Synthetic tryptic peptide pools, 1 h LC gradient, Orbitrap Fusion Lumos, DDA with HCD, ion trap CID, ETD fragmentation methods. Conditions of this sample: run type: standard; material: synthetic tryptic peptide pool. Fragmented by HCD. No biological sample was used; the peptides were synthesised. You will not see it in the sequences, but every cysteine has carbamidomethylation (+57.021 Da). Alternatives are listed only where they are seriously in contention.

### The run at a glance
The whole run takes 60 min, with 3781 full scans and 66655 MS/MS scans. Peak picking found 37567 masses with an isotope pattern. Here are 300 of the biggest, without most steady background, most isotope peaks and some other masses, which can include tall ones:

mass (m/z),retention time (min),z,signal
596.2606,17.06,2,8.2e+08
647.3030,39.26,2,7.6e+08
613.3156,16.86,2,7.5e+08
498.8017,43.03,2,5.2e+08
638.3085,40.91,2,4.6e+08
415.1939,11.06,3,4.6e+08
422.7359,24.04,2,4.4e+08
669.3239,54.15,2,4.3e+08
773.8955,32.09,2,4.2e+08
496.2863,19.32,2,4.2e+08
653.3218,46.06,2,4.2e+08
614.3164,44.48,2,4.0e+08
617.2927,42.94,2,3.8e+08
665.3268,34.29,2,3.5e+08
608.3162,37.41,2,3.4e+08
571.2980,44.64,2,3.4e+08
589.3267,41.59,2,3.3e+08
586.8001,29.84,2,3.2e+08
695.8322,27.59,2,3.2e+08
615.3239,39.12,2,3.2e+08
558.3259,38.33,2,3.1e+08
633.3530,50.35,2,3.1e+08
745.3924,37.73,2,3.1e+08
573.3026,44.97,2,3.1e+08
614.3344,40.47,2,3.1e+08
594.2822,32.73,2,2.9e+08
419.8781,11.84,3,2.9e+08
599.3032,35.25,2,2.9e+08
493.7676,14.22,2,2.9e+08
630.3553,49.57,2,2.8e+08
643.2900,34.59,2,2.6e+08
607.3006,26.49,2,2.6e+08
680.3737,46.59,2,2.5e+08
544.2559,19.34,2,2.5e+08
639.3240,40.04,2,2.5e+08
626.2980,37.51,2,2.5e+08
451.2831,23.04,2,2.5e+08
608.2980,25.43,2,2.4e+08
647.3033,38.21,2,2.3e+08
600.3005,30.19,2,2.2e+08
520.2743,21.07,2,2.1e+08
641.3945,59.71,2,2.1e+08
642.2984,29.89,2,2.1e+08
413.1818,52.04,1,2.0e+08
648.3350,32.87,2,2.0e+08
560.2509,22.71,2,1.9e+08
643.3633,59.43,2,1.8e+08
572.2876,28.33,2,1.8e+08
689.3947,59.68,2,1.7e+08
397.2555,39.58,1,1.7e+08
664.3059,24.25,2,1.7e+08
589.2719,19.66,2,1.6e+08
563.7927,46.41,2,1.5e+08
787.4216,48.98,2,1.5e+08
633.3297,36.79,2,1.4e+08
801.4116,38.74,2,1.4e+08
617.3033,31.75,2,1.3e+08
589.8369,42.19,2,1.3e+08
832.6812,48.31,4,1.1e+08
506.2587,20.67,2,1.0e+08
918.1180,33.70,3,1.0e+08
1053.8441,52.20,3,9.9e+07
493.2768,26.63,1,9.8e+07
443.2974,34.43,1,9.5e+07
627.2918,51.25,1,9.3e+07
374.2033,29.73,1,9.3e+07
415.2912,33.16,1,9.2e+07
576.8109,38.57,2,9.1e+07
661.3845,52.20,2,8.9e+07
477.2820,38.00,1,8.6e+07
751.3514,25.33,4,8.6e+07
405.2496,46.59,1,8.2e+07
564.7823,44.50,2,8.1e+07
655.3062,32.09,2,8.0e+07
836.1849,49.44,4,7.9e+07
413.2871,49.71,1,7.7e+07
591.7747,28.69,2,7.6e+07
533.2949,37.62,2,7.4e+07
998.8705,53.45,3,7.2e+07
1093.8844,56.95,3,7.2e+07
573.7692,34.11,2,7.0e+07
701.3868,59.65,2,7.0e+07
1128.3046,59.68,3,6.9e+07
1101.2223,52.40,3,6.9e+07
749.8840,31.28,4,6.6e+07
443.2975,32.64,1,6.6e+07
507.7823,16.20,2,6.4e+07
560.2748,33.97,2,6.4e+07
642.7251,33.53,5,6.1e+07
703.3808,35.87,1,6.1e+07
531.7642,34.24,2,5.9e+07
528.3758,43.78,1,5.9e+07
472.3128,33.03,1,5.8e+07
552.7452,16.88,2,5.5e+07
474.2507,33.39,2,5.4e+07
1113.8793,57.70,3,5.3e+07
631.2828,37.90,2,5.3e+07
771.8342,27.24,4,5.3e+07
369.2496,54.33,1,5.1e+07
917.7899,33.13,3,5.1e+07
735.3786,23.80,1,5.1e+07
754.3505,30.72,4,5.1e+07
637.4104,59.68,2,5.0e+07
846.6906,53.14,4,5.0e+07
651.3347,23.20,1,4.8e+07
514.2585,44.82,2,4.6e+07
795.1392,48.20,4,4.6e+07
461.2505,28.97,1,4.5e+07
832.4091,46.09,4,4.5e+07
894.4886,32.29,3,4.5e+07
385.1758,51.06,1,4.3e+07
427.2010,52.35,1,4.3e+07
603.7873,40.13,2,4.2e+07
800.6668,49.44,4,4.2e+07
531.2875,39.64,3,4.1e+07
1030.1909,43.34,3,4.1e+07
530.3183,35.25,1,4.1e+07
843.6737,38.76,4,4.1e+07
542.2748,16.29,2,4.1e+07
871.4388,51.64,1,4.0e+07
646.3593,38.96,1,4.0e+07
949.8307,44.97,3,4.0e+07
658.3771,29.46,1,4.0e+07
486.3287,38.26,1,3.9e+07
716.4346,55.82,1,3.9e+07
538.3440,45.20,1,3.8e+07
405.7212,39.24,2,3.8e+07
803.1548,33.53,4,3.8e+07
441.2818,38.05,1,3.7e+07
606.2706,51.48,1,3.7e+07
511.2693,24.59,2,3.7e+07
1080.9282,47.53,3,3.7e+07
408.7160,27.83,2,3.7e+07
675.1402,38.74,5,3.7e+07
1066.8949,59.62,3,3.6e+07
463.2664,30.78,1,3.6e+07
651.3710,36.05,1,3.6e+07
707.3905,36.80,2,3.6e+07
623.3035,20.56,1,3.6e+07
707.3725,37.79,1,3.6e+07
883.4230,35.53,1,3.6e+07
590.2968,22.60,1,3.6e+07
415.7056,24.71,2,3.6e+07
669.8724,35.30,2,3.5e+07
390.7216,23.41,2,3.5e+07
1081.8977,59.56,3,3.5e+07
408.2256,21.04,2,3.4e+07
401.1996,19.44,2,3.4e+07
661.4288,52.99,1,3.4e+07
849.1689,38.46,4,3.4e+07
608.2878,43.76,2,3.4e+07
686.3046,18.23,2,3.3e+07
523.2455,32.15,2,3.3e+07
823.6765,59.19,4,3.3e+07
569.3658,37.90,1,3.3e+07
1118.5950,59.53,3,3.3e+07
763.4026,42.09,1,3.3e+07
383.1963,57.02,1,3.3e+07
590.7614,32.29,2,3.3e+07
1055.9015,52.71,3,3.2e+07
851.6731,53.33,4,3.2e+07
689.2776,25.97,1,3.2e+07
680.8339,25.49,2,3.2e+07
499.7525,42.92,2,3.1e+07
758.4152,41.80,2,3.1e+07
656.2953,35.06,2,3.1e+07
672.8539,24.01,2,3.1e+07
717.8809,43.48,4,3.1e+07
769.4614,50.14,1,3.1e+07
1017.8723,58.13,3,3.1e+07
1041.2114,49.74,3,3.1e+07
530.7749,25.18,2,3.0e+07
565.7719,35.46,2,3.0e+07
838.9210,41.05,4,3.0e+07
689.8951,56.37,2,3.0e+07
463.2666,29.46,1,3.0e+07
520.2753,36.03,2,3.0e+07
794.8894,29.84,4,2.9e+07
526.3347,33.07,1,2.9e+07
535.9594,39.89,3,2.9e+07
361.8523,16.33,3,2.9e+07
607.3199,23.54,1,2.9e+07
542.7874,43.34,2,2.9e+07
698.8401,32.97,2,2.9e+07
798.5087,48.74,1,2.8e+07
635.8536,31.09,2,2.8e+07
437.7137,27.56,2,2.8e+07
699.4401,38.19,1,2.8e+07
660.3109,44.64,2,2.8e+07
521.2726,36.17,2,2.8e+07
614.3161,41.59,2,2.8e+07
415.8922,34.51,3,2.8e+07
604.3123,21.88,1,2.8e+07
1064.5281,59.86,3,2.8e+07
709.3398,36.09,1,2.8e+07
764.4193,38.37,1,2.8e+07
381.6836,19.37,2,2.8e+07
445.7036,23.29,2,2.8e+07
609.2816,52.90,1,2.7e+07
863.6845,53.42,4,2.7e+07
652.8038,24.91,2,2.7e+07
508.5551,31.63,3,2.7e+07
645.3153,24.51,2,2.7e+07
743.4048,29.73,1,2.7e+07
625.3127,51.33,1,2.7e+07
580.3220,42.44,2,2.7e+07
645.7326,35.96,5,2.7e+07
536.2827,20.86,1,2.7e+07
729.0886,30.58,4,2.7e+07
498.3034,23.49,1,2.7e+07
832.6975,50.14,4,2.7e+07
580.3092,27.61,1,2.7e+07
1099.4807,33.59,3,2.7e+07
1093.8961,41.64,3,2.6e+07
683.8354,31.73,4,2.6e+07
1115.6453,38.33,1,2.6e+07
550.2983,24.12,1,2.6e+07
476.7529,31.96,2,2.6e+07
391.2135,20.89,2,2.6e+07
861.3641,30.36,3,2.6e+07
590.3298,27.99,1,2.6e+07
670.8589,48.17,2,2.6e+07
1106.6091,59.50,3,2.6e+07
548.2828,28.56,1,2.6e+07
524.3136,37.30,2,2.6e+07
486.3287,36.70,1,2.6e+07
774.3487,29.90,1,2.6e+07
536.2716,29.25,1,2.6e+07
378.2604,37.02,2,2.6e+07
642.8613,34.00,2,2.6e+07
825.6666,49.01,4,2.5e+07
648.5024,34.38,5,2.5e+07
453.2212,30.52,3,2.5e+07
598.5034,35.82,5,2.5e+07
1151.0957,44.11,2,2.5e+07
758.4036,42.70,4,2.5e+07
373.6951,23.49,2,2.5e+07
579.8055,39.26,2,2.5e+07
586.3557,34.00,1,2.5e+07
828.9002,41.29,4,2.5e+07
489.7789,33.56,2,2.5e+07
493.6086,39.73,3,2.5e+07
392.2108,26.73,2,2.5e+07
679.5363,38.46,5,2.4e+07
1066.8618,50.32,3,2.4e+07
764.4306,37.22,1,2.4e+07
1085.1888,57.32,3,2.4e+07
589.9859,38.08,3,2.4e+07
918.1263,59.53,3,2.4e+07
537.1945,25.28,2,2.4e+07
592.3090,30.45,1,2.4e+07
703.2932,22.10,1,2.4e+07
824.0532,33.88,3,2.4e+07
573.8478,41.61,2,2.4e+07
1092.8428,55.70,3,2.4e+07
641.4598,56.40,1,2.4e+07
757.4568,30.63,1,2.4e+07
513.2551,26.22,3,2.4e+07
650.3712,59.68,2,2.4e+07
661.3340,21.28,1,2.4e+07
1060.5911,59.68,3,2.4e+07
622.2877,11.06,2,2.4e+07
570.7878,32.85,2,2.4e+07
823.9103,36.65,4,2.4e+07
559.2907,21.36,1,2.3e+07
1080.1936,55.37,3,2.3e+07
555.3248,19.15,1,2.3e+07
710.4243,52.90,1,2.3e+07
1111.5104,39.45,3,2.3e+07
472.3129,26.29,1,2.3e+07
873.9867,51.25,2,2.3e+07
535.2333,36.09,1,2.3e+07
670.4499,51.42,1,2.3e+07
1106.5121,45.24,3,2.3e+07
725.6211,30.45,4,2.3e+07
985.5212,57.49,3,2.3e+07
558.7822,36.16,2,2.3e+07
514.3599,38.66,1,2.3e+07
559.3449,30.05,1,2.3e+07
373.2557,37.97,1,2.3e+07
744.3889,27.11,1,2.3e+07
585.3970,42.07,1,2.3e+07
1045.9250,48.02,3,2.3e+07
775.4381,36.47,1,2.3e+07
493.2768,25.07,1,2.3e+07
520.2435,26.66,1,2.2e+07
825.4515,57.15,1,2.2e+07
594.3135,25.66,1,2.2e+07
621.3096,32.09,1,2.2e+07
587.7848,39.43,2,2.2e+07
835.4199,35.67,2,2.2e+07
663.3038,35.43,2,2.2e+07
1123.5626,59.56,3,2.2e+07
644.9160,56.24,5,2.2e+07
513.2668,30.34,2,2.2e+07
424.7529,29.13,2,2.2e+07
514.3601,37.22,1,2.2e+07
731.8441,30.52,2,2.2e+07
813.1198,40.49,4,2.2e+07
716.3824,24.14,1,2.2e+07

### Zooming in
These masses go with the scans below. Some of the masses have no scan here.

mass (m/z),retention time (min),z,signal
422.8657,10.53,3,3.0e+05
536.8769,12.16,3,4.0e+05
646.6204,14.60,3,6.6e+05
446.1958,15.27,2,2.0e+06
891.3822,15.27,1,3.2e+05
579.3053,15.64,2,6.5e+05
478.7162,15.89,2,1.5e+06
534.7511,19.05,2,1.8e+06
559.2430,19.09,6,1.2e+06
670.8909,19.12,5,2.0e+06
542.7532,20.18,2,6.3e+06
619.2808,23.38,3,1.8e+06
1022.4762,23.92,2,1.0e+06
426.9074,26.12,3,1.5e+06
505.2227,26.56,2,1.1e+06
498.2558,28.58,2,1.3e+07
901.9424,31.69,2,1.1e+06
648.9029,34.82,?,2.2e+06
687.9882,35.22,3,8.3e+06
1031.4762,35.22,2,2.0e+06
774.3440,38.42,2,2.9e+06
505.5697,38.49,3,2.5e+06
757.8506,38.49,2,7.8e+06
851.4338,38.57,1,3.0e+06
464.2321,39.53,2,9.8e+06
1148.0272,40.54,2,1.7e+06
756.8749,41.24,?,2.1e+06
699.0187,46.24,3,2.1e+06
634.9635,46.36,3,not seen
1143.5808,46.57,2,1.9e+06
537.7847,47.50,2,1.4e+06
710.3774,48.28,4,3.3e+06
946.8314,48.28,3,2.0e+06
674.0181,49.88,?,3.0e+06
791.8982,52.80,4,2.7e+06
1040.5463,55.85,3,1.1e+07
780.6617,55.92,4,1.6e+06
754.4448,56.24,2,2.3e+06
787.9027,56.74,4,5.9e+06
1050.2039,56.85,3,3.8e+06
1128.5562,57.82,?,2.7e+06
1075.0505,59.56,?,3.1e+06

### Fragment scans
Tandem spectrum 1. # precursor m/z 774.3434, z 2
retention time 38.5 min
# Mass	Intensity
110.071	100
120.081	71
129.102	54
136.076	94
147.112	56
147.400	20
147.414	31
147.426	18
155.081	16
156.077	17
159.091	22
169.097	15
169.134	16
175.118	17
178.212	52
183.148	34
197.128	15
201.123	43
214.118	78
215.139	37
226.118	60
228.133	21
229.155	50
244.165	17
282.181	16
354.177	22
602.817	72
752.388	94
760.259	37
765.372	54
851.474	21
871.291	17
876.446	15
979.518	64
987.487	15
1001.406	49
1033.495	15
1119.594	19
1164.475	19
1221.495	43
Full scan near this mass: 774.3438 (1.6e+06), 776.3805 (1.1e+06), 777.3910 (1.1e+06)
Best hit: VNLGYLQDEMNDH
Confidence in the match: 0.99
Other contenders: none
Annotation: 110.07: imm H, 136.08: imm Y, 214.12: b2, 1001.41: y8, 1221.50: y10, 760.26: y6, 1164.48: y9, 871.29: y7-NH3, 156.08: y1

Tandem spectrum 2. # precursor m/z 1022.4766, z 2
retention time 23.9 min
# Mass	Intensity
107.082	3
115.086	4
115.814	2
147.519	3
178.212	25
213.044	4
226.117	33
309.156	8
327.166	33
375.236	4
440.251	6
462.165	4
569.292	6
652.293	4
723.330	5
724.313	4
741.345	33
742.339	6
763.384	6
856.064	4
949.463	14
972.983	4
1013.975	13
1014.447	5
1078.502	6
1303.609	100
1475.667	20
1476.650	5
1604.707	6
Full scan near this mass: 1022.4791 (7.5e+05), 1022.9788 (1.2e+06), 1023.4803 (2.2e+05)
Best hit: PQTLEGDPGAEGEEGTTTVR
Confidence in the match: 0.90
Other contenders: none
Annotation: 1303.61: y13, 327.17: b3, 741.35: b7, 226.12: b2, 1475.67: y15, 949.46: y9, 1013.98: parent-NH3(2+), 309.16: b3-H2O, 569.29: b5, 1078.50: y10, 742.34: b7 isotope, 763.38: y7, 1604.71: y16, 440.25: b4, 723.33: b7-H2O, 1476.65: y15 isotope, 724.31: b7-NH3, 375.24: y3

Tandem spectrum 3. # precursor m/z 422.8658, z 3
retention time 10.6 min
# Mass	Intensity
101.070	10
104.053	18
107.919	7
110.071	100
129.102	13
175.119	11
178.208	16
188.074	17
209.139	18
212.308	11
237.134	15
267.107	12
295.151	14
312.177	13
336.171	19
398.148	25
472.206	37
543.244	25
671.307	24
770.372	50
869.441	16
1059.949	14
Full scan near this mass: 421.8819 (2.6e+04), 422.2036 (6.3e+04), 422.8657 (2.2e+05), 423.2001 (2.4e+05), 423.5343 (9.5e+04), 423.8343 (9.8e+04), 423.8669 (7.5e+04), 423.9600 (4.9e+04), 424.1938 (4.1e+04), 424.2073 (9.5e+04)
Best hit: MEHVVQACHR
Confidence in the match: 0.99
Other contenders: none
Annotation: 110.07: imm H, 770.37: y6, 472.21: y3, 543.24: y4, 398.15: b3, 671.31: y5, 336.17: y8(3+), 209.14: internal-HV-CO, 104.05: imm M, 869.44: y7, 237.13: internal-HV, 295.15: y2-NH3, 312.18: y2, 267.11: internal-EH, 175.12: y1, 101.07: imm Q

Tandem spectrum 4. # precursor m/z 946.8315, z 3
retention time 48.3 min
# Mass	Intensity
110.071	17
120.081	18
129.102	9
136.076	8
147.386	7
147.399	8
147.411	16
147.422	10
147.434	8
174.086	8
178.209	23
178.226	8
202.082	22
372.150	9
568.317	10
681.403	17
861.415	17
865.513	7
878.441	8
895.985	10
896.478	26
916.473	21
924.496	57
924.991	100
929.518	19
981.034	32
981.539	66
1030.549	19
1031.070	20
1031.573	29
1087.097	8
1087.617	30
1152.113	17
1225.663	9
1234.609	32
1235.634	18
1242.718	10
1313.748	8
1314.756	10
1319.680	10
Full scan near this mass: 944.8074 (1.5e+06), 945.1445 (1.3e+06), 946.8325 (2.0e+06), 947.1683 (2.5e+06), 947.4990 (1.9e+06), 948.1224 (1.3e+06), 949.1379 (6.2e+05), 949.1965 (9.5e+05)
Best hit: NSSTFELVLGPDQHAYTLALLGNHLK
Confidence in the match: 0.90
Other contenders: none
Annotation: 924.99: y17(2+) isotope, 981.54: y18(2+) isotope, 924.50: y17(2+), 981.03: y18(2+), 202.08: b2, 1030.55: y19(2+), 120.08: imm F, 861.42: b8-NH3, 681.40: y6, 110.07: imm H, 895.99: y16(2+), 568.32: y5, 1242.72: y11, 1314.76: y12 isotope, 1225.66: y11-NH3, 129.10: y1-H2O, 372.15: b4-H2O, 1087.10: y20(2+), 1313.75: y12, 136.08: imm Y, 878.44: b8, 174.09: a2, 865.51: y8

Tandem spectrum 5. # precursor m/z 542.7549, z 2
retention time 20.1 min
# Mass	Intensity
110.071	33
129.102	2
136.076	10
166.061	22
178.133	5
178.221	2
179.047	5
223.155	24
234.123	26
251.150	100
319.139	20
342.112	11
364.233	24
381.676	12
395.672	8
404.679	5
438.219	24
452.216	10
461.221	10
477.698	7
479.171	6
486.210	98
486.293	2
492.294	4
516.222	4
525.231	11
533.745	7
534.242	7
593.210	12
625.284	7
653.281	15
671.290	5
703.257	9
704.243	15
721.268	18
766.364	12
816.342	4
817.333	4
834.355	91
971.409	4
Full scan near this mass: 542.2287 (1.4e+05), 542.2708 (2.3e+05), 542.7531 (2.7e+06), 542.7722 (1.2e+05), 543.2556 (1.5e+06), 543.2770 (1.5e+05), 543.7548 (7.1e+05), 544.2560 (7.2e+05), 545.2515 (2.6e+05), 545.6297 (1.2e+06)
Best hit: LHLQNCHY
Confidence in the match: 0.99
Other contenders: none
Annotation: 251.15: b2, 486.21: y7(2+), 834.36: y6, 110.07: imm H, 364.23: b3, 223.16: a2, 319.14: y2, 721.27: y5, 704.24: y5-NH3, 593.21: y4, 766.36: b6, 136.08: imm Y, 452.22: b7(2+), 534.24: parent-NH3(2+), 477.70: y7-NH3(2+), 533.75: parent-H2O(2+), 479.17: y3, 516.22: internal-LQNC, 492.29: b4, 971.41: y7, 817.33: y6-NH3

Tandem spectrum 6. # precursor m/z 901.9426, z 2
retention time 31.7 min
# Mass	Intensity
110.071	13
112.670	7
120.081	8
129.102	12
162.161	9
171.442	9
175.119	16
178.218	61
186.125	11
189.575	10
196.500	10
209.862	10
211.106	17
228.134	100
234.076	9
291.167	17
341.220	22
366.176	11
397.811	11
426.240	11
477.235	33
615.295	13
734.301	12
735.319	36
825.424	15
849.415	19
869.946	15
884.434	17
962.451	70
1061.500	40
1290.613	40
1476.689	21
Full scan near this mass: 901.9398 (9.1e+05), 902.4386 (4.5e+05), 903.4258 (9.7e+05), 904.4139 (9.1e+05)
Best hit: LNVGETQVNLEEGESGK
Confidence in the match: 0.99
Other contenders: none
Annotation: 228.13: b2, 962.45: y9, 1061.50: y10, 1290.61: y12, 735.32: y7, 477.24: y5, 1476.69: y14, 291.17: y3, 211.11: b2-NH3, 129.10: y1-H2O, 186.13: y2-H2O

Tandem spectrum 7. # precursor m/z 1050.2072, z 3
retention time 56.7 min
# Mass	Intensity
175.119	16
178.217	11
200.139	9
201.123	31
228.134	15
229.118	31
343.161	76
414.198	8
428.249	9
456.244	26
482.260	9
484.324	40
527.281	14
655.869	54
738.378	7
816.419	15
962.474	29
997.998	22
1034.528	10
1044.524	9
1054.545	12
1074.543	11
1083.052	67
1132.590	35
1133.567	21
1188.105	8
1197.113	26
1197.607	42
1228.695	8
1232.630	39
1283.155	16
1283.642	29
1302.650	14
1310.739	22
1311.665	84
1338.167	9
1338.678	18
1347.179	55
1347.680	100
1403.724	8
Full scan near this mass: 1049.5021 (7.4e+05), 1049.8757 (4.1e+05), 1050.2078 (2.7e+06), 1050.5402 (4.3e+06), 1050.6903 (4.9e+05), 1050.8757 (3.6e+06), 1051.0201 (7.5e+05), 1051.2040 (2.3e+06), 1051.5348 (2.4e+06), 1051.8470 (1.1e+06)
Best hit: DLNLAGTAEVGLAGYFMDHTVAFRDLPVR
Confidence in the match: 0.90
Other contenders: none
Annotation: 1347.68: y25(2+) isotope, 1311.67: y24(2+), 343.16: b3, 1083.05: y19(2+), 1347.18: y25(2+), 655.87: y11(2+), 1197.61: y21(2+) isotope, 484.32: y4, 1232.63: y22(2+), 1132.59: y20(2+), 229.12: b2, 201.12: a2, 962.47: y16(2+), 1283.64: y23(2+) isotope, 456.24: b4, 1197.11: y21(2+), 998.00: y17(2+), 1310.74: y11, 1338.68: y25-NH3(2+), 175.12: y1, 1283.16: y23(2+), 228.13: internal-LN, 1302.65: y24-H2O(2+), 527.28: b5, 1054.55: y18(2+), 1074.54: y19-NH3(2+), 200.14: internal-LN-CO, 428.25: a4, 1338.17: y25-H2O(2+), 1044.52: parent-NH3(3+), 1188.11: y21-H2O(2+), 1403.72: y26(2+), 738.38: b8-H2O

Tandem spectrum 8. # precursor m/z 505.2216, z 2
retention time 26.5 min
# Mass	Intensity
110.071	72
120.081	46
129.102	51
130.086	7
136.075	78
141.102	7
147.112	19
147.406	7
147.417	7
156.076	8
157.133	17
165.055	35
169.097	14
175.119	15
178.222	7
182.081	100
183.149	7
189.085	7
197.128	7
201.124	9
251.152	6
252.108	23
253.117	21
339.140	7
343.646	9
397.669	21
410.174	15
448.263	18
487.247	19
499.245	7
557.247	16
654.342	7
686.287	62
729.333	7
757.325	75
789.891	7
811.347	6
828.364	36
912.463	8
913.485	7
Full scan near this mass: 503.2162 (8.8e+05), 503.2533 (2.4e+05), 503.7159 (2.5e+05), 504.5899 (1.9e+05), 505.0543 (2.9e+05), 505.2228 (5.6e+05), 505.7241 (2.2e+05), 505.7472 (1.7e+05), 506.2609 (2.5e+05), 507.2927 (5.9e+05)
Best hit: NHSAFEAAY
Confidence in the match: 0.99
Other contenders: none
Annotation: 182.08: y1, 136.08: imm Y, 757.33: b7, 110.07: imm H, 686.29: b6, 120.08: imm F, 828.36: b8, 252.11: b2, 253.12: y2, 557.25: b5, 410.17: b4, 343.65: b6(2+), 729.33: a7, 339.14: b3

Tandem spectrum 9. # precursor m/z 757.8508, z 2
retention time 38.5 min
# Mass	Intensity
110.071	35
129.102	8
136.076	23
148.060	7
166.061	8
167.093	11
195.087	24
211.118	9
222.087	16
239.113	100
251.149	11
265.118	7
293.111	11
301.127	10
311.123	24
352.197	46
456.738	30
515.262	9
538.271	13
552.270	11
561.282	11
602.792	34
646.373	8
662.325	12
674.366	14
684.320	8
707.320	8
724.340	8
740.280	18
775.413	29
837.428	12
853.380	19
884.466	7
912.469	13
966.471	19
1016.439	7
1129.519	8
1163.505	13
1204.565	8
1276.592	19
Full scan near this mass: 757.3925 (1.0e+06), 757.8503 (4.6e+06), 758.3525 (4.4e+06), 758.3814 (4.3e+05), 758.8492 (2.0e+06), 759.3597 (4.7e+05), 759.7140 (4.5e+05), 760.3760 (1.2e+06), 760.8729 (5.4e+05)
Best hit: THLYFLHYEYE
Confidence in the match: 0.99
Other contenders: none
Annotation: 239.11: b2, 352.20: b3, 110.07: imm H, 602.79: b9(2+), 456.74: b7(2+), 775.41: b6, 311.12: y2, 136.08: imm Y, 1276.59: y9, 853.38: y6, 740.28: y5, 1163.51: y8, 538.27: b8(2+), 912.47: b7, 662.33: b5, 251.15: internal-HL, 561.28: internal-HLYF, 293.11: y2-H2O, 301.13: internal-HY, 211.12: a2, 515.26: b4, 1204.57: b9, 707.32: y10(2+), 684.32: b10(2+), 148.06: y1, 884.47: a7

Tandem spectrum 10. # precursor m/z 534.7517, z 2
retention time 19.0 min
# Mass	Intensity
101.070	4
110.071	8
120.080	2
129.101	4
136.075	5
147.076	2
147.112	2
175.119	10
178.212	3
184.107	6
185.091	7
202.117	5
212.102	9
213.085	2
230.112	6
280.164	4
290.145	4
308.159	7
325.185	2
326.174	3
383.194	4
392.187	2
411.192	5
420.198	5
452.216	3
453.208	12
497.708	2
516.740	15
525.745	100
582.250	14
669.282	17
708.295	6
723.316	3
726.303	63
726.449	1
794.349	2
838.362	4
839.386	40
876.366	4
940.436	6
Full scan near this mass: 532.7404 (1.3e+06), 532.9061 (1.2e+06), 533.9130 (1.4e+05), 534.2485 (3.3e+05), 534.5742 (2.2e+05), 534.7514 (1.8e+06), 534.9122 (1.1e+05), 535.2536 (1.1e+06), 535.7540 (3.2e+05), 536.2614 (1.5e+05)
Best hit: QTLGSEYDR
Confidence in the match: 0.99
Other contenders: none
Annotation: 525.75: parent-H2O(2+), 726.30: y6, 839.39: y7, 669.28: y5, 582.25: y4, 453.21: y3, 175.12: y1, 212.10: b2-H2O, 708.30: y6-H2O, 940.44: y8, 230.11: b2, 420.20: y7(2+), 136.08: imm Y, 202.12: a2, 411.19: y7-H2O(2+), 383.19: b4-NH3, 101.07: a1, 876.37: b8-H2O, 290.15: y2, 326.17: b3-NH3, 325.19: b3-H2O, 213.09: b2-NH3

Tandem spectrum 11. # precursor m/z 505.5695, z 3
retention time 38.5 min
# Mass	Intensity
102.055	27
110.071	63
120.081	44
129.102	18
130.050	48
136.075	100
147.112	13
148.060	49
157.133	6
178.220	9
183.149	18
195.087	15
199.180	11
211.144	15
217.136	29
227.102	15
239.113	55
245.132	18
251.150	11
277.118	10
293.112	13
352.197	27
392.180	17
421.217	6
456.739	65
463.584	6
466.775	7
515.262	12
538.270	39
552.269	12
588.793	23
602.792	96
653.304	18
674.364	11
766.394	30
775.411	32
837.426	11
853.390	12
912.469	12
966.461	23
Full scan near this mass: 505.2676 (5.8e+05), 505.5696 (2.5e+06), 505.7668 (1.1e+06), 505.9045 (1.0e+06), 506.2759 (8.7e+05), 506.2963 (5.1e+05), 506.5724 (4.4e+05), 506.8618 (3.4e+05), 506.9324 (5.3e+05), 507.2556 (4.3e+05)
Same neutral mass as scan 9, at another charge and at about the same time. The peaks in common include that scan's b3, b4, b6, b7, b7(2+), b8(2+), b9(2+) and y1.
Best hit: THLYFLHYEYE
Confidence in the match: 0.99
Other contenders: none
Annotation: 136.08: imm Y, 602.79: b9(2+), 456.74: b7(2+), 110.07: imm H, 239.11: b2, 148.06: y1, 130.05: y1-H2O, 120.08: imm F, 538.27: b8(2+), 775.41: b6, 102.06: imm E, 352.20: b3, 293.11: y2-H2O, 515.26: b4, 912.47: b7, 251.15: internal-HL

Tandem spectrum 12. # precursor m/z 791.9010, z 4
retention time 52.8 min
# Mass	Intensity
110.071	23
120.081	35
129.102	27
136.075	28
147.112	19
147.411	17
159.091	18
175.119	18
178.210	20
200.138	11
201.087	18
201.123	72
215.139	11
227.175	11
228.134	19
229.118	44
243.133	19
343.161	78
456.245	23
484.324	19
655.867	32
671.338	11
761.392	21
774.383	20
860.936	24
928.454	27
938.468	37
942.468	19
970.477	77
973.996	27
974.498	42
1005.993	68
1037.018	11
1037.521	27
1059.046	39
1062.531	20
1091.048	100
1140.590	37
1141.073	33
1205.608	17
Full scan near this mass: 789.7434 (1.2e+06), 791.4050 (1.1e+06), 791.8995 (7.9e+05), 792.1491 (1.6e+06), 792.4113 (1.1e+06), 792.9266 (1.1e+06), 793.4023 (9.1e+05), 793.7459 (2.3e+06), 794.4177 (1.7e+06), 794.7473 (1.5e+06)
Compared with scan 7, this peptide measures about 15.98 Da heavier. Shared peaks include scan 7's b2, b3, b4, y1, y4 and y11(2+). Moved by the same mass, divided by the ion's charge: that scan's y16(2+) to 970.48, y17(2+) to 1005.99, y18(2+) to 1062.53, y19(2+) to 1091.05, y20(2+) to 1140.59.
Best hit: DLNLAGTAEVGLAGYFM(ox)DHTVAFRDLPVR
Confidence in the match: 0.90
Other contenders: none
Annotation: 1091.05: y19(2+), 343.16: b3, 970.48: y16(2+), 201.12: a2, 1005.99: y17(2+), 229.12: b2, 974.50: y17-CH4SO(2+) isotope, 1059.05: y19-CH4SO(2+), 1140.59: y20(2+), 938.47: y16-CH4SO(2+), 120.08: imm F, 1141.07: y20(2+) isotope, 655.87: y11(2+), 136.08: imm Y, 974.00: y17-CH4SO(2+), 110.07: imm H, 456.25: b4, 1062.53: y18(2+), 484.32: y4, 228.13: internal-LN, 175.12: y1, 201.09: internal-AE, 200.14: internal-LN-CO

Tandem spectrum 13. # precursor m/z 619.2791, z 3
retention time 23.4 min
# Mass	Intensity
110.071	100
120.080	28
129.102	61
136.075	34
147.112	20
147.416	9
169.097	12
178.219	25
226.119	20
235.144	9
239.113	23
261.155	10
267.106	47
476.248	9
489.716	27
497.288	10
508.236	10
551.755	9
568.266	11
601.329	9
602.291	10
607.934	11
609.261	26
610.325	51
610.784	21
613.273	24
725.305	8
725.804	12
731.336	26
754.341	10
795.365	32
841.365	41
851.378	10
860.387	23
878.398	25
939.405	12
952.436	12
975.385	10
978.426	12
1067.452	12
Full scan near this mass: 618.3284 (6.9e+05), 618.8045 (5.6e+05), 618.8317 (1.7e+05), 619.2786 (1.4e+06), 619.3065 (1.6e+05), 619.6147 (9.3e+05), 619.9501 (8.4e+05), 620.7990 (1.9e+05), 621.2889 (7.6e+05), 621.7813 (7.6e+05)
Best hit: HETSLYFHSDYSQNK
Confidence in the match: 0.99
Other contenders: none
Annotation: 110.07: imm H, 129.10: y1-H2O, 267.11: b2, 841.37: y7, 136.08: imm Y, 795.37: y13(2+), 120.08: imm F, 489.72: y8(2+), 731.34: b6, 609.26: b10(2+), 878.40: b7, 613.27: parent-H2O(3+), 239.11: a2, 860.39: b7-H2O, 147.11: y1, 978.43: y8, 725.80: b12-H2O(2+) isotope, 568.27: b5, 508.24: b8(2+), 261.16: y2, 754.34: y6, 851.38: y14-NH3(2+), 551.76: b9(2+), 476.25: y4, 725.31: b12-H2O(2+)

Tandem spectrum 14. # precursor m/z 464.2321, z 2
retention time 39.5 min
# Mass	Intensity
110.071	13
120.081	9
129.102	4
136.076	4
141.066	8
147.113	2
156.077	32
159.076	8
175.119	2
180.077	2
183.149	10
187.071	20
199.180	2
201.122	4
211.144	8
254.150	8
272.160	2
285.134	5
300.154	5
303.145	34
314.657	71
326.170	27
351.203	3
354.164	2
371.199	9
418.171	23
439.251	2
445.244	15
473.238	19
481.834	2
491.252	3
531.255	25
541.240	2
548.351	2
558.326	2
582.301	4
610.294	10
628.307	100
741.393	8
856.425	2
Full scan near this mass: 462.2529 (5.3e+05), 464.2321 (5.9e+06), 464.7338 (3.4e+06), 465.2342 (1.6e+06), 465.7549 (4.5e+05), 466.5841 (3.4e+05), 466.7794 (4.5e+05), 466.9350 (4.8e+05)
Best hit: ADLPLDFH
Confidence in the match: 0.99
Other contenders: none
Annotation: 628.31: y5, 314.66: y5(2+), 303.15: y2, 156.08: y1, 326.17: internal-DLP, 531.26: y4, 418.17: y3, 187.07: b2, 473.24: internal-PLDF, 110.07: imm H, 610.29: y5-H2O, 183.15: internal-LP-CO, 120.08: imm F, 371.20: y6(2+), 159.08: a2, 211.14: internal-LP, 741.39: y6, 300.15: b3, 285.13: y2-H2O, 856.43: y7, 439.25: internal-DLPL, 272.16: a3

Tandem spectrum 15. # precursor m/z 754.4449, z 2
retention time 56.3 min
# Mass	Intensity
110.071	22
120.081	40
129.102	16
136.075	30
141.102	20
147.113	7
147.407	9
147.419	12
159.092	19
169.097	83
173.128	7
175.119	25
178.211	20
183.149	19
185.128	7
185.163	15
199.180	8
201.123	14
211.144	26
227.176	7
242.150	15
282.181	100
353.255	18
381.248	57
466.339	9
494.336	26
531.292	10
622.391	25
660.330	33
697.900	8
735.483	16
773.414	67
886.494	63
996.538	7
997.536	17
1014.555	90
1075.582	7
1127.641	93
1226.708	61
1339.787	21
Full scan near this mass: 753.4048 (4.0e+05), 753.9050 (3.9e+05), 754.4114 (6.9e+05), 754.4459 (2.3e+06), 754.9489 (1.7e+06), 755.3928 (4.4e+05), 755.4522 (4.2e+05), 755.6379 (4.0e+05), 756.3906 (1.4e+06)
Best hit: PAIVLQILEENIR
Confidence in the match: 0.99
Other contenders: none
Annotation: 282.18: b3, 1127.64: y9, 1014.56: y8, 169.10: b2, 773.41: y6, 886.49: y7, 1226.71: y10, 381.25: b4, 660.33: y5, 494.34: b5, 175.12: y1, 622.39: b6, 1339.79: y11, 141.10: a2, 353.26: a4, 997.54: y8-NH3, 242.15: internal-LQ, 531.29: y4, 466.34: a5, 199.18: internal-IL-CO, 185.13: internal-AI, 996.54: y8-H2O, 227.18: internal-IL

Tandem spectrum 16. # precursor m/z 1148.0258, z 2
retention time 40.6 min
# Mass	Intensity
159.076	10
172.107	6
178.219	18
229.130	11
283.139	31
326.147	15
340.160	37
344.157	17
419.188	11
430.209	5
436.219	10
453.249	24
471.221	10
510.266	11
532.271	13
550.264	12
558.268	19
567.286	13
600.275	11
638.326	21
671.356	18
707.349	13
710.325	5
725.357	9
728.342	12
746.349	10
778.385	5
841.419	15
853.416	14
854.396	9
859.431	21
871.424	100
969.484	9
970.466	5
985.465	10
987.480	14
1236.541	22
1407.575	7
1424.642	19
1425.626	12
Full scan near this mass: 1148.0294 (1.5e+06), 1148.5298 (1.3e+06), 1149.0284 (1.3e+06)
Best hit: TSPGQFGALGACYNPGGQLGGASAG
Confidence in the match: 0.90
Other contenders: none
Annotation: 871.42: y11, 340.16: internal-PGGQ, 283.14: internal-PGQ, 453.25: internal-PGGQL, 859.43: b9, 1424.64: b14, 558.27: internal-PGQFGA, 344.16: y5-H2O, 326.15: internal-NPGG, 841.42: b9-H2O, 987.48: b11, 853.42: y11-H2O, 532.27: y7, 728.34: b8-H2O, 1425.63: b14 isotope, 419.19: y6, 510.27: internal-PGGQLG, 600.28: b6-H2O, 746.35: b8, 471.22: b5, 159.08: internal-AS, 985.47: y12, 969.48: b11-H2O, 854.40: y11-NH3, 1407.58: b14-NH3, 430.21: internal-PGQF, 970.47: b11-NH3

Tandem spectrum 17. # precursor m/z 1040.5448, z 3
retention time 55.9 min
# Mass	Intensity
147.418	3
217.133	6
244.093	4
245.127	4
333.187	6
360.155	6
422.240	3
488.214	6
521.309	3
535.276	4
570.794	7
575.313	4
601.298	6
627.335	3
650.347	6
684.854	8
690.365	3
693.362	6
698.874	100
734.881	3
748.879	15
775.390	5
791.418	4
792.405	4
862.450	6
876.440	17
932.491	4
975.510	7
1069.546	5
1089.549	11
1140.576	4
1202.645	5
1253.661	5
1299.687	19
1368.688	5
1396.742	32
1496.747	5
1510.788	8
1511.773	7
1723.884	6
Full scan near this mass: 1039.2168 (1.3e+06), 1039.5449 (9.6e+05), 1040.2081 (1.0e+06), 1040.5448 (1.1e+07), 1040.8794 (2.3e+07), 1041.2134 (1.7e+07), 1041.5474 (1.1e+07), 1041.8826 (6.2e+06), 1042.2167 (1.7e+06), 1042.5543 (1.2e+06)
Best hit: PFDQLFALHAIDQINPPLNVTAEIEGTR
Confidence in the match: 0.99
Other contenders: none
Annotation: 698.87: y13(2+), 1396.74: y13, 1299.69: y12, 876.44: y8, 748.88: b13(2+), 1089.55: y10, 684.85: b12(2+), 1510.79: y14, 570.79: b10(2+), 1511.77: y27(2+), 975.51: y9, 1723.88: b15, 217.13: a2, 360.16: b3, 488.21: b4, 862.45: b15(2+), 601.30: b5, 650.35: y12(2+), 333.19: y3, 1253.66: b11, 1368.69: b12, 1069.55: b9, 775.39: y7, 1496.75: b13, 1202.65: y11, 1140.58: b10, 535.28: b9(2+), 575.31: y5, 932.49: b8, 245.13: b2, 244.09: internal-DQ, 627.34: b11(2+), 690.37: y13-NH3(2+), 521.31: internal-PPLNV, 422.24: internal-INPP

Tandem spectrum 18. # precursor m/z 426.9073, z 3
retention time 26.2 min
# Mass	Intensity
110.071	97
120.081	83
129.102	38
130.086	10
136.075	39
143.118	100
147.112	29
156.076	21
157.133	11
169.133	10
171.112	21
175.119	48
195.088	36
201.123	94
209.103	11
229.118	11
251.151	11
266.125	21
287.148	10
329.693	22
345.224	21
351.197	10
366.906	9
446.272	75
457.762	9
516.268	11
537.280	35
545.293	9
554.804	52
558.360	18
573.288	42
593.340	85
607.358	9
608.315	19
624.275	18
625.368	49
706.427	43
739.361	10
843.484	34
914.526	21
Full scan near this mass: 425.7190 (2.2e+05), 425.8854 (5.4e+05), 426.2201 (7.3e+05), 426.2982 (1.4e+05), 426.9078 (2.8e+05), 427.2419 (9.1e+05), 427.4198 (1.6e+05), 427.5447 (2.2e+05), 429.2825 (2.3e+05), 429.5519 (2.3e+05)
Best hit: GLGHAHLFTVAR
Confidence in the match: 0.99
Other contenders: none
Annotation: 143.12: a2, 110.07: imm H, 201.12: internal-TV, 593.34: y5, 120.08: imm F, 446.27: y4, 554.80: y10(2+), 175.12: y1, 706.43: y6, 573.29: b6, 195.09: internal-GH, 843.48: y7, 914.53: y8, 266.13: internal-GHA, 171.11: b2, 345.22: y3, 251.15: internal-HL, 209.10: internal-HA, 351.20: y9(3+), 287.15: b6(2+), 457.76: y8(2+), 545.29: a6

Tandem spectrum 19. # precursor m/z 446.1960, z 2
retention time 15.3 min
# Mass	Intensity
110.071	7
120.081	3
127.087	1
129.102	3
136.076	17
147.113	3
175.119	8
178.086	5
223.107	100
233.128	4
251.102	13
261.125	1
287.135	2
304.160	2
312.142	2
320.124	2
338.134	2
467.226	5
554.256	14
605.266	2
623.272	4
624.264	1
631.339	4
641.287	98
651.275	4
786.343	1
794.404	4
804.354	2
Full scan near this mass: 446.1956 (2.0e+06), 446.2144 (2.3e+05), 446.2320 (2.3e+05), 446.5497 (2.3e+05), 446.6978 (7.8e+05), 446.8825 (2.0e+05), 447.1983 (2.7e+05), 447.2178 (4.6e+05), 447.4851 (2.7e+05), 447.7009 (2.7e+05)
Best hit: SYSSYER
Confidence in the match: 0.99
Other contenders: none
Annotation: 223.11: a2, 641.29: y5, 136.08: imm Y, 554.26: y4, 251.10: b2, 175.12: y1, 467.23: y3, 623.27: y5-H2O, 287.14: y2-NH3, 804.35: y6, 312.14: y5-H2O(2+), 304.16: y2, 338.13: b3, 320.12: b3-H2O, 786.34: y6-H2O, 624.26: y5-NH3

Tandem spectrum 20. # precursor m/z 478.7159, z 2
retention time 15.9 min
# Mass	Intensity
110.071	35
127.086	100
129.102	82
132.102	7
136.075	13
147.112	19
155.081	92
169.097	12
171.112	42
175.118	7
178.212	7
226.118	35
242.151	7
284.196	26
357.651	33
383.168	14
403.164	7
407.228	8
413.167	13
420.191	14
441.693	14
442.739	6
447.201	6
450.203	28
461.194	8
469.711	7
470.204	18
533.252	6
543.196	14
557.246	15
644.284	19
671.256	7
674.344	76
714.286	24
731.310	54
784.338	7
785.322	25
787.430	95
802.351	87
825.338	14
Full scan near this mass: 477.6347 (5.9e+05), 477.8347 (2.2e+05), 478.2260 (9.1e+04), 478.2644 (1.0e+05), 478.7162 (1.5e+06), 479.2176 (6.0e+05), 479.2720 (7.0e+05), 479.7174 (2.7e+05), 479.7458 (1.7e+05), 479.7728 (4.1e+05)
Best hit: GPASSHCQL
Confidence in the match: 0.99
Other contenders: none
Annotation: 127.09: a2, 155.08: b2, 802.35: y7, 731.31: y6, 226.12: b3, 110.07: imm H, 357.65: y6-NH3(2+), 450.20: y8(2+), 785.32: y7-NH3, 714.29: y6-NH3, 644.28: y5, 470.20: parent-NH3(2+), 557.25: y4, 420.19: y3, 825.34: b8, 441.69: y8-NH3(2+), 383.17: internal-ASSH, 413.17: b8(2+), 169.10: internal-PA, 469.71: parent-H2O(2+), 784.34: y7-H2O, 132.10: y1, 242.15: y2-H2O, 403.16: y3-NH3

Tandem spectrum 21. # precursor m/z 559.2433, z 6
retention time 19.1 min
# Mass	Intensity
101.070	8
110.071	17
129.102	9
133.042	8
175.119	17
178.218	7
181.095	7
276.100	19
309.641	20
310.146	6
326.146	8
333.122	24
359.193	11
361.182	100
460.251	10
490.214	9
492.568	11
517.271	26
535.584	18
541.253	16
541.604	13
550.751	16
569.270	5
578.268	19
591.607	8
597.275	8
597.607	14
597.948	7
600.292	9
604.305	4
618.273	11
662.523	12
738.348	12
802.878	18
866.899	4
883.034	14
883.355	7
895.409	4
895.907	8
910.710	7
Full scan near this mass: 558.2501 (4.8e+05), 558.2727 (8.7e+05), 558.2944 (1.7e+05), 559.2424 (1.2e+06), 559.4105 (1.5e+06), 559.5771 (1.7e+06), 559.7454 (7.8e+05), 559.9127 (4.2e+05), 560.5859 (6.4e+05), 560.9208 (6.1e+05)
Best hit: HSQHQPPHLHFEEQGCEGDHEETSGVGER
Confidence in the match: 0.90
Other contenders: none
Annotation: 361.18: y3, 517.27: y5, 309.64: b5(2+), 578.27: b14(3+), 535.58: b13(3+), 175.12: y1, 110.07: imm H, 550.75: y10(2+), 597.61: b15(3+) isotope, 738.35: b12(2+), 492.57: b12(3+), 618.27: b5, 460.25: y4, 490.21: b4, 600.29: b10(2+), 101.07: imm Q, 597.28: b15(3+), 895.91: b15(2+) isotope, 133.04: imm C(cam), 181.10: y3(2+), 597.95: b15(3+) 2nd isotope, 310.15: b5(2+) isotope, 604.31: y6, 895.41: b15(2+), 866.90: b14(2+)

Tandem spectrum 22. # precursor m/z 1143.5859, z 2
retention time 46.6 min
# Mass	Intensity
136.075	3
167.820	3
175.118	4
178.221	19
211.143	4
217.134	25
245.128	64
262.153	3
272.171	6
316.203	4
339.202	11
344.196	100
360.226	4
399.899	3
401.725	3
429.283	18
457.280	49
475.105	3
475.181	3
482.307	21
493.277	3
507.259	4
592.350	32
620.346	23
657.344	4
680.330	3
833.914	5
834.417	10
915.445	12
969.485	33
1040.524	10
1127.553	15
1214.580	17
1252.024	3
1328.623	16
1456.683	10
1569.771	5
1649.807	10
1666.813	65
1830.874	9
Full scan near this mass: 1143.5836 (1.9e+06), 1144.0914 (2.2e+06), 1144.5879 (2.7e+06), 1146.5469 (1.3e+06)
Best hit: PFVLYPLQNSSAPCTEPLPR
Confidence in the match: 0.99
Other contenders: none
Annotation: 344.20: b3, 1666.81: y15, 245.13: b2, 457.28: b4, 969.49: y8, 592.35: a5, 217.13: a2, 620.35: b5, 482.31: y4, 429.28: a4, 1214.58: y11, 1328.62: y12, 1127.55: y10, 915.45: y16(2+), 339.20: internal-PLQ, 1456.68: y13, 1649.81: y15-NH3, 1040.52: y9, 834.42: y15(2+) isotope, 272.17: y2, 1569.77: y14, 833.91: y15(2+), 316.20: a3, 175.12: y1, 211.14: internal-PL, 360.23: internal-FVL, 136.08: imm Y

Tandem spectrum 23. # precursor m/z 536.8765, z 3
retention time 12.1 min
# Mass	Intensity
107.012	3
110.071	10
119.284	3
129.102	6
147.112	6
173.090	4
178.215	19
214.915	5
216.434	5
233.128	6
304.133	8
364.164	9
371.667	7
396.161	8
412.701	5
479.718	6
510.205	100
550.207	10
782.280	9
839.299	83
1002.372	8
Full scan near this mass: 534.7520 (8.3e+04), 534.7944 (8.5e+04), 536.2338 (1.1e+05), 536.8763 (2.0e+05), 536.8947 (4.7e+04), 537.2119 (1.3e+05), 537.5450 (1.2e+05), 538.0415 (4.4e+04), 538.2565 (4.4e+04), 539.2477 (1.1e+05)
Best hit: HSGNNPYGCEECGK
Confidence in the match: 0.99
Other contenders: none
Annotation: 510.21: b5, 839.30: y7, 110.07: imm H, 550.21: y9(2+), 782.28: y6, 364.16: y3, 1002.37: y8, 396.16: b4, 304.13: b6(2+), 147.11: y1, 129.10: y1-H2O

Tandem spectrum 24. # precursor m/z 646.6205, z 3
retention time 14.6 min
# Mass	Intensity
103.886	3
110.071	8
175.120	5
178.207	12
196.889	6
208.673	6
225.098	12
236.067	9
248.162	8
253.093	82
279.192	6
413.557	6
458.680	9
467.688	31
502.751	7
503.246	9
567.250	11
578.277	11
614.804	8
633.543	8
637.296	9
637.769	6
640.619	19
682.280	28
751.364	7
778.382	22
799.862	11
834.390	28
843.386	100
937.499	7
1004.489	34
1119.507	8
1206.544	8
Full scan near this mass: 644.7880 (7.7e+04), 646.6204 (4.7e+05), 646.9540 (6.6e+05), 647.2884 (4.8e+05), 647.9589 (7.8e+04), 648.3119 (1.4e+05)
Best hit: DHPSSAHSDPESLGGTDTK
Confidence in the match: 0.90
Other contenders: none
Annotation: 843.39: y17(2+), 253.09: b2, 1004.49: y10, 467.69: b9(2+), 834.39: y17-H2O(2+), 778.38: y8, 640.62: parent-H2O(3+), 225.10: a2, 567.25: internal-PSSAHS, 578.28: y6, 458.68: b9-H2O(2+), 503.25: y5-H2O, 1119.51: y11, 248.16: y2, 110.07: imm H, 1206.54: y12, 751.36: y15(2+), 502.75: y10(2+)

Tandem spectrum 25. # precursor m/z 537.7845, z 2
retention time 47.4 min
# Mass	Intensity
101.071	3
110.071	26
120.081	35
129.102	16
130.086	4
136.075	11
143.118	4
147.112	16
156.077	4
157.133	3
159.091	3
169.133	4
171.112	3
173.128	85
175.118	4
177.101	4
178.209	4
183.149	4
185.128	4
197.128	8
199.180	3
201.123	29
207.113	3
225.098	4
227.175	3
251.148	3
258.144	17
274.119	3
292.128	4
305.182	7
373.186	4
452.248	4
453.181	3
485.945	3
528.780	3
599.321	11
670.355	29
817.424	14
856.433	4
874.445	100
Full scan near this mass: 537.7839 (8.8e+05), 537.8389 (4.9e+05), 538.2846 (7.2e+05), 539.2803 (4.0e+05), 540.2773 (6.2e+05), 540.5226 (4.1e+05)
Best hit: SLGFAFFGTK
Confidence in the match: 0.99
Other contenders: none
Annotation: 874.45: y8, 173.13: a2, 120.08: imm F, 670.36: y6, 201.12: b2, 258.14: b3, 147.11: y1, 129.10: y1-H2O, 817.42: y7, 599.32: y5, 305.18: y3, 130.09: y1-NH3, 452.25: y4, 143.12: internal-LG-CO, 856.43: y8-H2O, 528.78: parent-H2O(2+), 171.11: internal-LG

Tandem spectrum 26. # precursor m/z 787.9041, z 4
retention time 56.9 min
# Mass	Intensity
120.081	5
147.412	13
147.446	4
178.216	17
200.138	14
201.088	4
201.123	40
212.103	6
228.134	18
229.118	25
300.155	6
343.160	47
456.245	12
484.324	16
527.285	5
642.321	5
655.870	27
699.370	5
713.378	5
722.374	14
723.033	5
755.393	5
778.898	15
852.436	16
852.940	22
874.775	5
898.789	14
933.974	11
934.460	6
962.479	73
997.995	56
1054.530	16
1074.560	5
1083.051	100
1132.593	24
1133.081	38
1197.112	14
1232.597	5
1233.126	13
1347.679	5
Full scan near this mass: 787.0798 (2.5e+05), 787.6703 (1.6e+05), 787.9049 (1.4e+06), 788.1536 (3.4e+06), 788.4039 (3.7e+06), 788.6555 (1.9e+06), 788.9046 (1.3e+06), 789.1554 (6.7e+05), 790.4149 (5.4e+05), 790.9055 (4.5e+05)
Same neutral mass as scan 7, in a different charge state and at about the same time. Recurring here: that scan's y4, y11(2+), y16(2+), y17(2+), y18(2+), y19(2+), y20(2+) and y21(2+).
Best hit: DLNLAGTAEVGLAGYFMDHTVAFRDLPVR
Confidence in the match: 0.99
Other contenders: none
Annotation: 1083.05: y19(2+), 962.48: y16(2+), 998.00: y17(2+), 343.16: b3, 201.12: a2, 1133.08: y20(2+) isotope, 655.87: y11(2+), 229.12: b2, 1132.59: y20(2+), 852.94: y14(2+) isotope, 228.13: internal-LN, 484.32: y4, 852.44: y14(2+), 1054.53: y18(2+), 778.90: y13(2+), 1197.11: y21(2+), 200.14: internal-LN-CO, 722.37: y19(3+), 456.25: b4, 933.97: y15(2+), 300.16: internal-AEV, 527.29: b5, 713.38: y12(2+), 755.39: y20(3+), 120.08: imm F, 874.78: y24(3+), 201.09: internal-AE

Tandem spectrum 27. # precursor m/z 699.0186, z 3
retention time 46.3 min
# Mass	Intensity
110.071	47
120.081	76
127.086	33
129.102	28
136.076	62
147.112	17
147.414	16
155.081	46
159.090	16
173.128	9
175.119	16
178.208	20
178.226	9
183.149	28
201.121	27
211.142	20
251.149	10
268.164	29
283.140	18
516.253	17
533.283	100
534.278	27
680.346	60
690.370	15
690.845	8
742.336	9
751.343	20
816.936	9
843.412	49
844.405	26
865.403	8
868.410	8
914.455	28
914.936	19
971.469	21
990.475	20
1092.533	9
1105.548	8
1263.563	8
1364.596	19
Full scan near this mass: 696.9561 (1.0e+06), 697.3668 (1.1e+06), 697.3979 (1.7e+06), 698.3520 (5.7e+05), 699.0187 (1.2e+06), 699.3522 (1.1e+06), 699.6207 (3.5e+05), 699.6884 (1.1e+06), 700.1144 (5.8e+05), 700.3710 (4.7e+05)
Best hit: GPLVNIHTGDTFYFPNFR
Confidence in the match: 0.99
Other contenders: none
Annotation: 533.28: y4, 120.08: imm F, 136.08: imm Y, 680.35: y5, 843.41: y6, 110.07: imm H, 155.08: b2, 127.09: a2, 268.16: b3, 914.46: y15(2+), 183.15: internal-PL-CO, 534.28: y4 isotope, 844.41: y6 isotope, 990.48: y7, 211.14: internal-PL, 751.34: y12(2+), 1364.60: y11, 516.25: y4-NH3, 175.12: y1, 251.15: internal-IH, 742.34: y12-H2O(2+), 1105.55: b11, 1263.56: y10

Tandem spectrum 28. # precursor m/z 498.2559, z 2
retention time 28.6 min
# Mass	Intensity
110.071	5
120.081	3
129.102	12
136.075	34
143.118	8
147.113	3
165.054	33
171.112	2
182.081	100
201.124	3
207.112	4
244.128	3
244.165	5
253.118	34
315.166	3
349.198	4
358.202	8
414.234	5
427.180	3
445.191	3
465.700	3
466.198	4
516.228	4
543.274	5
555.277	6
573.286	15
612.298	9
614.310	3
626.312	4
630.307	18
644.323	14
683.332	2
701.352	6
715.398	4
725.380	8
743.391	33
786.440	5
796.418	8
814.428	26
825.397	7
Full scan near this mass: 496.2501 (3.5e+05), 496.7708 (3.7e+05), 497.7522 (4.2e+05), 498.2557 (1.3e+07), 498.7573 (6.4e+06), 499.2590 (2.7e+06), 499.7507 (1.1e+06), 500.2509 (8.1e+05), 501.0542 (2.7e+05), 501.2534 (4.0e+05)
Best hit: GLKDESLAY
Confidence in the match: 0.99
Other contenders: none
Annotation: 182.08: y1, 253.12: y2, 136.08: imm Y, 743.39: b7, 814.43: b8, 630.31: b6, 612.30: b6-H2O, 143.12: a2, 725.38: b7-H2O, 796.42: b8-H2O, 825.40: y7, 543.27: b5, 414.23: b4, 786.44: a8, 715.40: a7, 201.12: internal-SL, 244.13: internal-KD, 445.19: internal-DESL, 171.11: b2

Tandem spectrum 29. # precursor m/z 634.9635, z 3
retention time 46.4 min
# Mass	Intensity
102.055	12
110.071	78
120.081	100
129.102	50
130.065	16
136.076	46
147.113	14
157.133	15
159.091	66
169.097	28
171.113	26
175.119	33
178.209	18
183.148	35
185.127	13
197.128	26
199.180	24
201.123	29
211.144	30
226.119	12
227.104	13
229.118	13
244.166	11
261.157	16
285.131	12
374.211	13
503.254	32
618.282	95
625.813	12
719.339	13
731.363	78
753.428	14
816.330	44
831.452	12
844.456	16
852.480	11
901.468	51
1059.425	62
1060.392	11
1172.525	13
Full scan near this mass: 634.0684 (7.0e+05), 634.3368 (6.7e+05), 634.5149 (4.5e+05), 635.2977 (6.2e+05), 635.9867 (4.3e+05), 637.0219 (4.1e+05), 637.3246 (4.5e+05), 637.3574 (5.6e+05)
Best hit: HFSWEEWGLLDEAQR
Confidence in the match: 0.99
Other contenders: none
Annotation: 120.08: imm F, 618.28: y5, 110.07: imm H, 731.36: y6, 159.09: imm W, 1059.43: b8, 901.47: y8, 816.33: b6, 175.12: y1, 503.25: y4, 201.12: internal-LD-CO, 171.11: internal-GL, 844.46: y7, 229.12: internal-LD, 1172.53: b9, 374.21: y3, 285.13: b2, 102.06: imm E

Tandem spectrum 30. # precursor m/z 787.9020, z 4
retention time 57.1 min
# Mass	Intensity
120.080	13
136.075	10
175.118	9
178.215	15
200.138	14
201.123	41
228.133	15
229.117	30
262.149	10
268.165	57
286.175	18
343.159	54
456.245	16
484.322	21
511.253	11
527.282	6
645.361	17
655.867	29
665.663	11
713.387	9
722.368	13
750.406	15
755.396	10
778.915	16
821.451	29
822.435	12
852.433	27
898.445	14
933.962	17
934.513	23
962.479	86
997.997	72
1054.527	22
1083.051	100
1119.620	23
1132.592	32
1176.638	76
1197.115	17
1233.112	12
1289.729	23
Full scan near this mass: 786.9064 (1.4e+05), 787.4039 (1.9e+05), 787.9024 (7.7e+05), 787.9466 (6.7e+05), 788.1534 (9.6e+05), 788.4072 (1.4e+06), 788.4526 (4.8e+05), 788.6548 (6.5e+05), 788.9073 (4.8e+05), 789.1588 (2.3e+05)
The same precursor as scan 26 and at about the same time. The peaks in common include that scan's y16(2+), y17(2+), y18(2+), y19(2+), y19(3+), y20(2+), y20(3+) and y21(2+).
Best hit: DLNLAGTAEVGLAGYFMDHTVAFRDLPVR
Confidence in the match: 0.99
Other contenders: none
Annotation: 1083.05: y19(2+), 962.48: y16(2+), 998.00: y17(2+), 343.16: b3, 201.12: a2, 1132.59: y20(2+), 229.12: b2, 655.87: y11(2+), 852.43: y14(2+), 1054.53: y18(2+), 484.32: y4, 933.96: y15(2+), 1197.12: y21(2+), 778.92: y13(2+), 456.25: b4, 228.13: internal-LN, 200.14: internal-LN-CO, 898.45: y25(3+), 120.08: imm F, 722.37: y19(3+), 665.66: y17(3+), 755.40: y20(3+), 136.08: imm Y, 713.39: y12(2+), 175.12: y1, 527.28: b5

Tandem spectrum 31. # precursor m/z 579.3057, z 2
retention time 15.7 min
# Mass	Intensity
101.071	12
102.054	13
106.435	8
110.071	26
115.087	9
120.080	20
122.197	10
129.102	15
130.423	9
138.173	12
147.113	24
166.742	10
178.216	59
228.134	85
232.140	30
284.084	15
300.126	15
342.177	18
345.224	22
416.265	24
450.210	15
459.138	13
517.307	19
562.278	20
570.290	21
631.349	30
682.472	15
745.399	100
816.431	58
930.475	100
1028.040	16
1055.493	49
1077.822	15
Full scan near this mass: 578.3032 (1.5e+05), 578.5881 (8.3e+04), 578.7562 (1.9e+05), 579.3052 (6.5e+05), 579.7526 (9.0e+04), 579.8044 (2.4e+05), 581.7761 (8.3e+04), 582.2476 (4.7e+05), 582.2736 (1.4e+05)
Best hit: INNANNTALGR
Confidence in the match: 0.99
Other contenders: none
Annotation: 930.48: y9, 745.40: y7, 228.13: b2, 816.43: y8, 631.35: y6, 232.14: y2, 416.27: y4, 345.22: y3, 517.31: y5, 342.18: b3, 300.13: internal-NNA

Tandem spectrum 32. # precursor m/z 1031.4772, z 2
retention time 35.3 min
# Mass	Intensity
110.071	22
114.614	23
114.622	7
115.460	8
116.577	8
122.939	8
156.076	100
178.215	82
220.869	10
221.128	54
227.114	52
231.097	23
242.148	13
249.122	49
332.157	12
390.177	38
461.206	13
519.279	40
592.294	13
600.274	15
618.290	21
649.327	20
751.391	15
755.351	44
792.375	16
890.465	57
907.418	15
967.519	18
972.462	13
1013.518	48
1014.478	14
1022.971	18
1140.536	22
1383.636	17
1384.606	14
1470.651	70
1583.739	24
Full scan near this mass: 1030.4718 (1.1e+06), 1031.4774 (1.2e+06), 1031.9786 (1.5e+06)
Best hit: TFTELSNENSALHEVYAH
Confidence in the match: 0.99
Other contenders: none
Annotation: 156.08: y1, 1470.65: y13, 221.13: a2, 227.11: y2, 249.12: b2, 755.35: y6, 390.18: y3, 1583.74: y14, 231.10: internal-TE, 1140.54: y10, 110.07: imm H, 618.29: y5, 1022.97: parent-NH3(2+), 1383.64: y12, 792.38: y14(2+), 600.27: y5-H2O, 907.42: y16(2+), 461.21: b4-H2O, 592.29: b5, 332.16: b3-H2O

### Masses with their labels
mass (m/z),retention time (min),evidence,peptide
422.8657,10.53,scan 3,MEHVVQACHR
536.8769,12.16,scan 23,HSGNNPYGCEECGK
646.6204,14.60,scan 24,DHPSSAHSDPESLGGTDTK
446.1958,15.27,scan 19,SYSSYER
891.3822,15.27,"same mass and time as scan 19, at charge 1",SYSSYER
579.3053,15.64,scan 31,INNANNTALGR
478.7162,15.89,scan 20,GPASSHCQL
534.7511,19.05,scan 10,QTLGSEYDR
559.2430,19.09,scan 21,HSQHQPPHLHFEEQGCEGDHEETSGVGER
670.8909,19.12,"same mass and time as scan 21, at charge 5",HSQHQPPHLHFEEQGCEGDHEETSGVGER
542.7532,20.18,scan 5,LHLQNCHY
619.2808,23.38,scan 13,HETSLYFHSDYSQNK
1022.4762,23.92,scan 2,PQTLEGDPGAEGEEGTTTVR
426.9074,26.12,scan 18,GLGHAHLFTVAR
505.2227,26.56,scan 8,NHSAFEAAY
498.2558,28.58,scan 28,GLKDESLAY
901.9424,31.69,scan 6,LNVGETQVNLEEGESGK
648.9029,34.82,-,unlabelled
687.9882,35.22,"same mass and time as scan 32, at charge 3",TFTELSNENSALHEVYAH
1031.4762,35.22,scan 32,TFTELSNENSALHEVYAH
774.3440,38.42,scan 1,VNLGYLQDEMNDH
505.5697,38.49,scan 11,THLYFLHYEYE
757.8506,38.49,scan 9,THLYFLHYEYE
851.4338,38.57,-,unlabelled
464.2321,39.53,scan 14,ADLPLDFH
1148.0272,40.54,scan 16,TSPGQFGALGACYNPGGQLGGASAG
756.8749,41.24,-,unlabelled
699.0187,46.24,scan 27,GPLVNIHTGDTFYFPNFR
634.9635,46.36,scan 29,HFSWEEWGLLDEAQR
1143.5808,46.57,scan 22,PFVLYPLQNSSAPCTEPLPR
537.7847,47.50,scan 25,SLGFAFFGTK
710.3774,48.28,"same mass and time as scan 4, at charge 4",NSSTFELVLGPDQHAYTLALLGNHLK
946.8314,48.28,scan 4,NSSTFELVLGPDQHAYTLALLGNHLK
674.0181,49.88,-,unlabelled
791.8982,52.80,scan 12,DLNLAGTAEVGLAGYFM(ox)DHTVAFRDLPVR
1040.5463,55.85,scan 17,PFDQLFALHAIDQINPPLNVTAEIEGTR
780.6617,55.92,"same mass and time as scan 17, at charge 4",PFDQLFALHAIDQINPPLNVTAEIEGTR
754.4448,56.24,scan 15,PAIVLQILEENIR
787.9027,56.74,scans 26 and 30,DLNLAGTAEVGLAGYFMDHTVAFRDLPVR
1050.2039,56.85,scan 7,DLNLAGTAEVGLAGYFMDHTVAFRDLPVR
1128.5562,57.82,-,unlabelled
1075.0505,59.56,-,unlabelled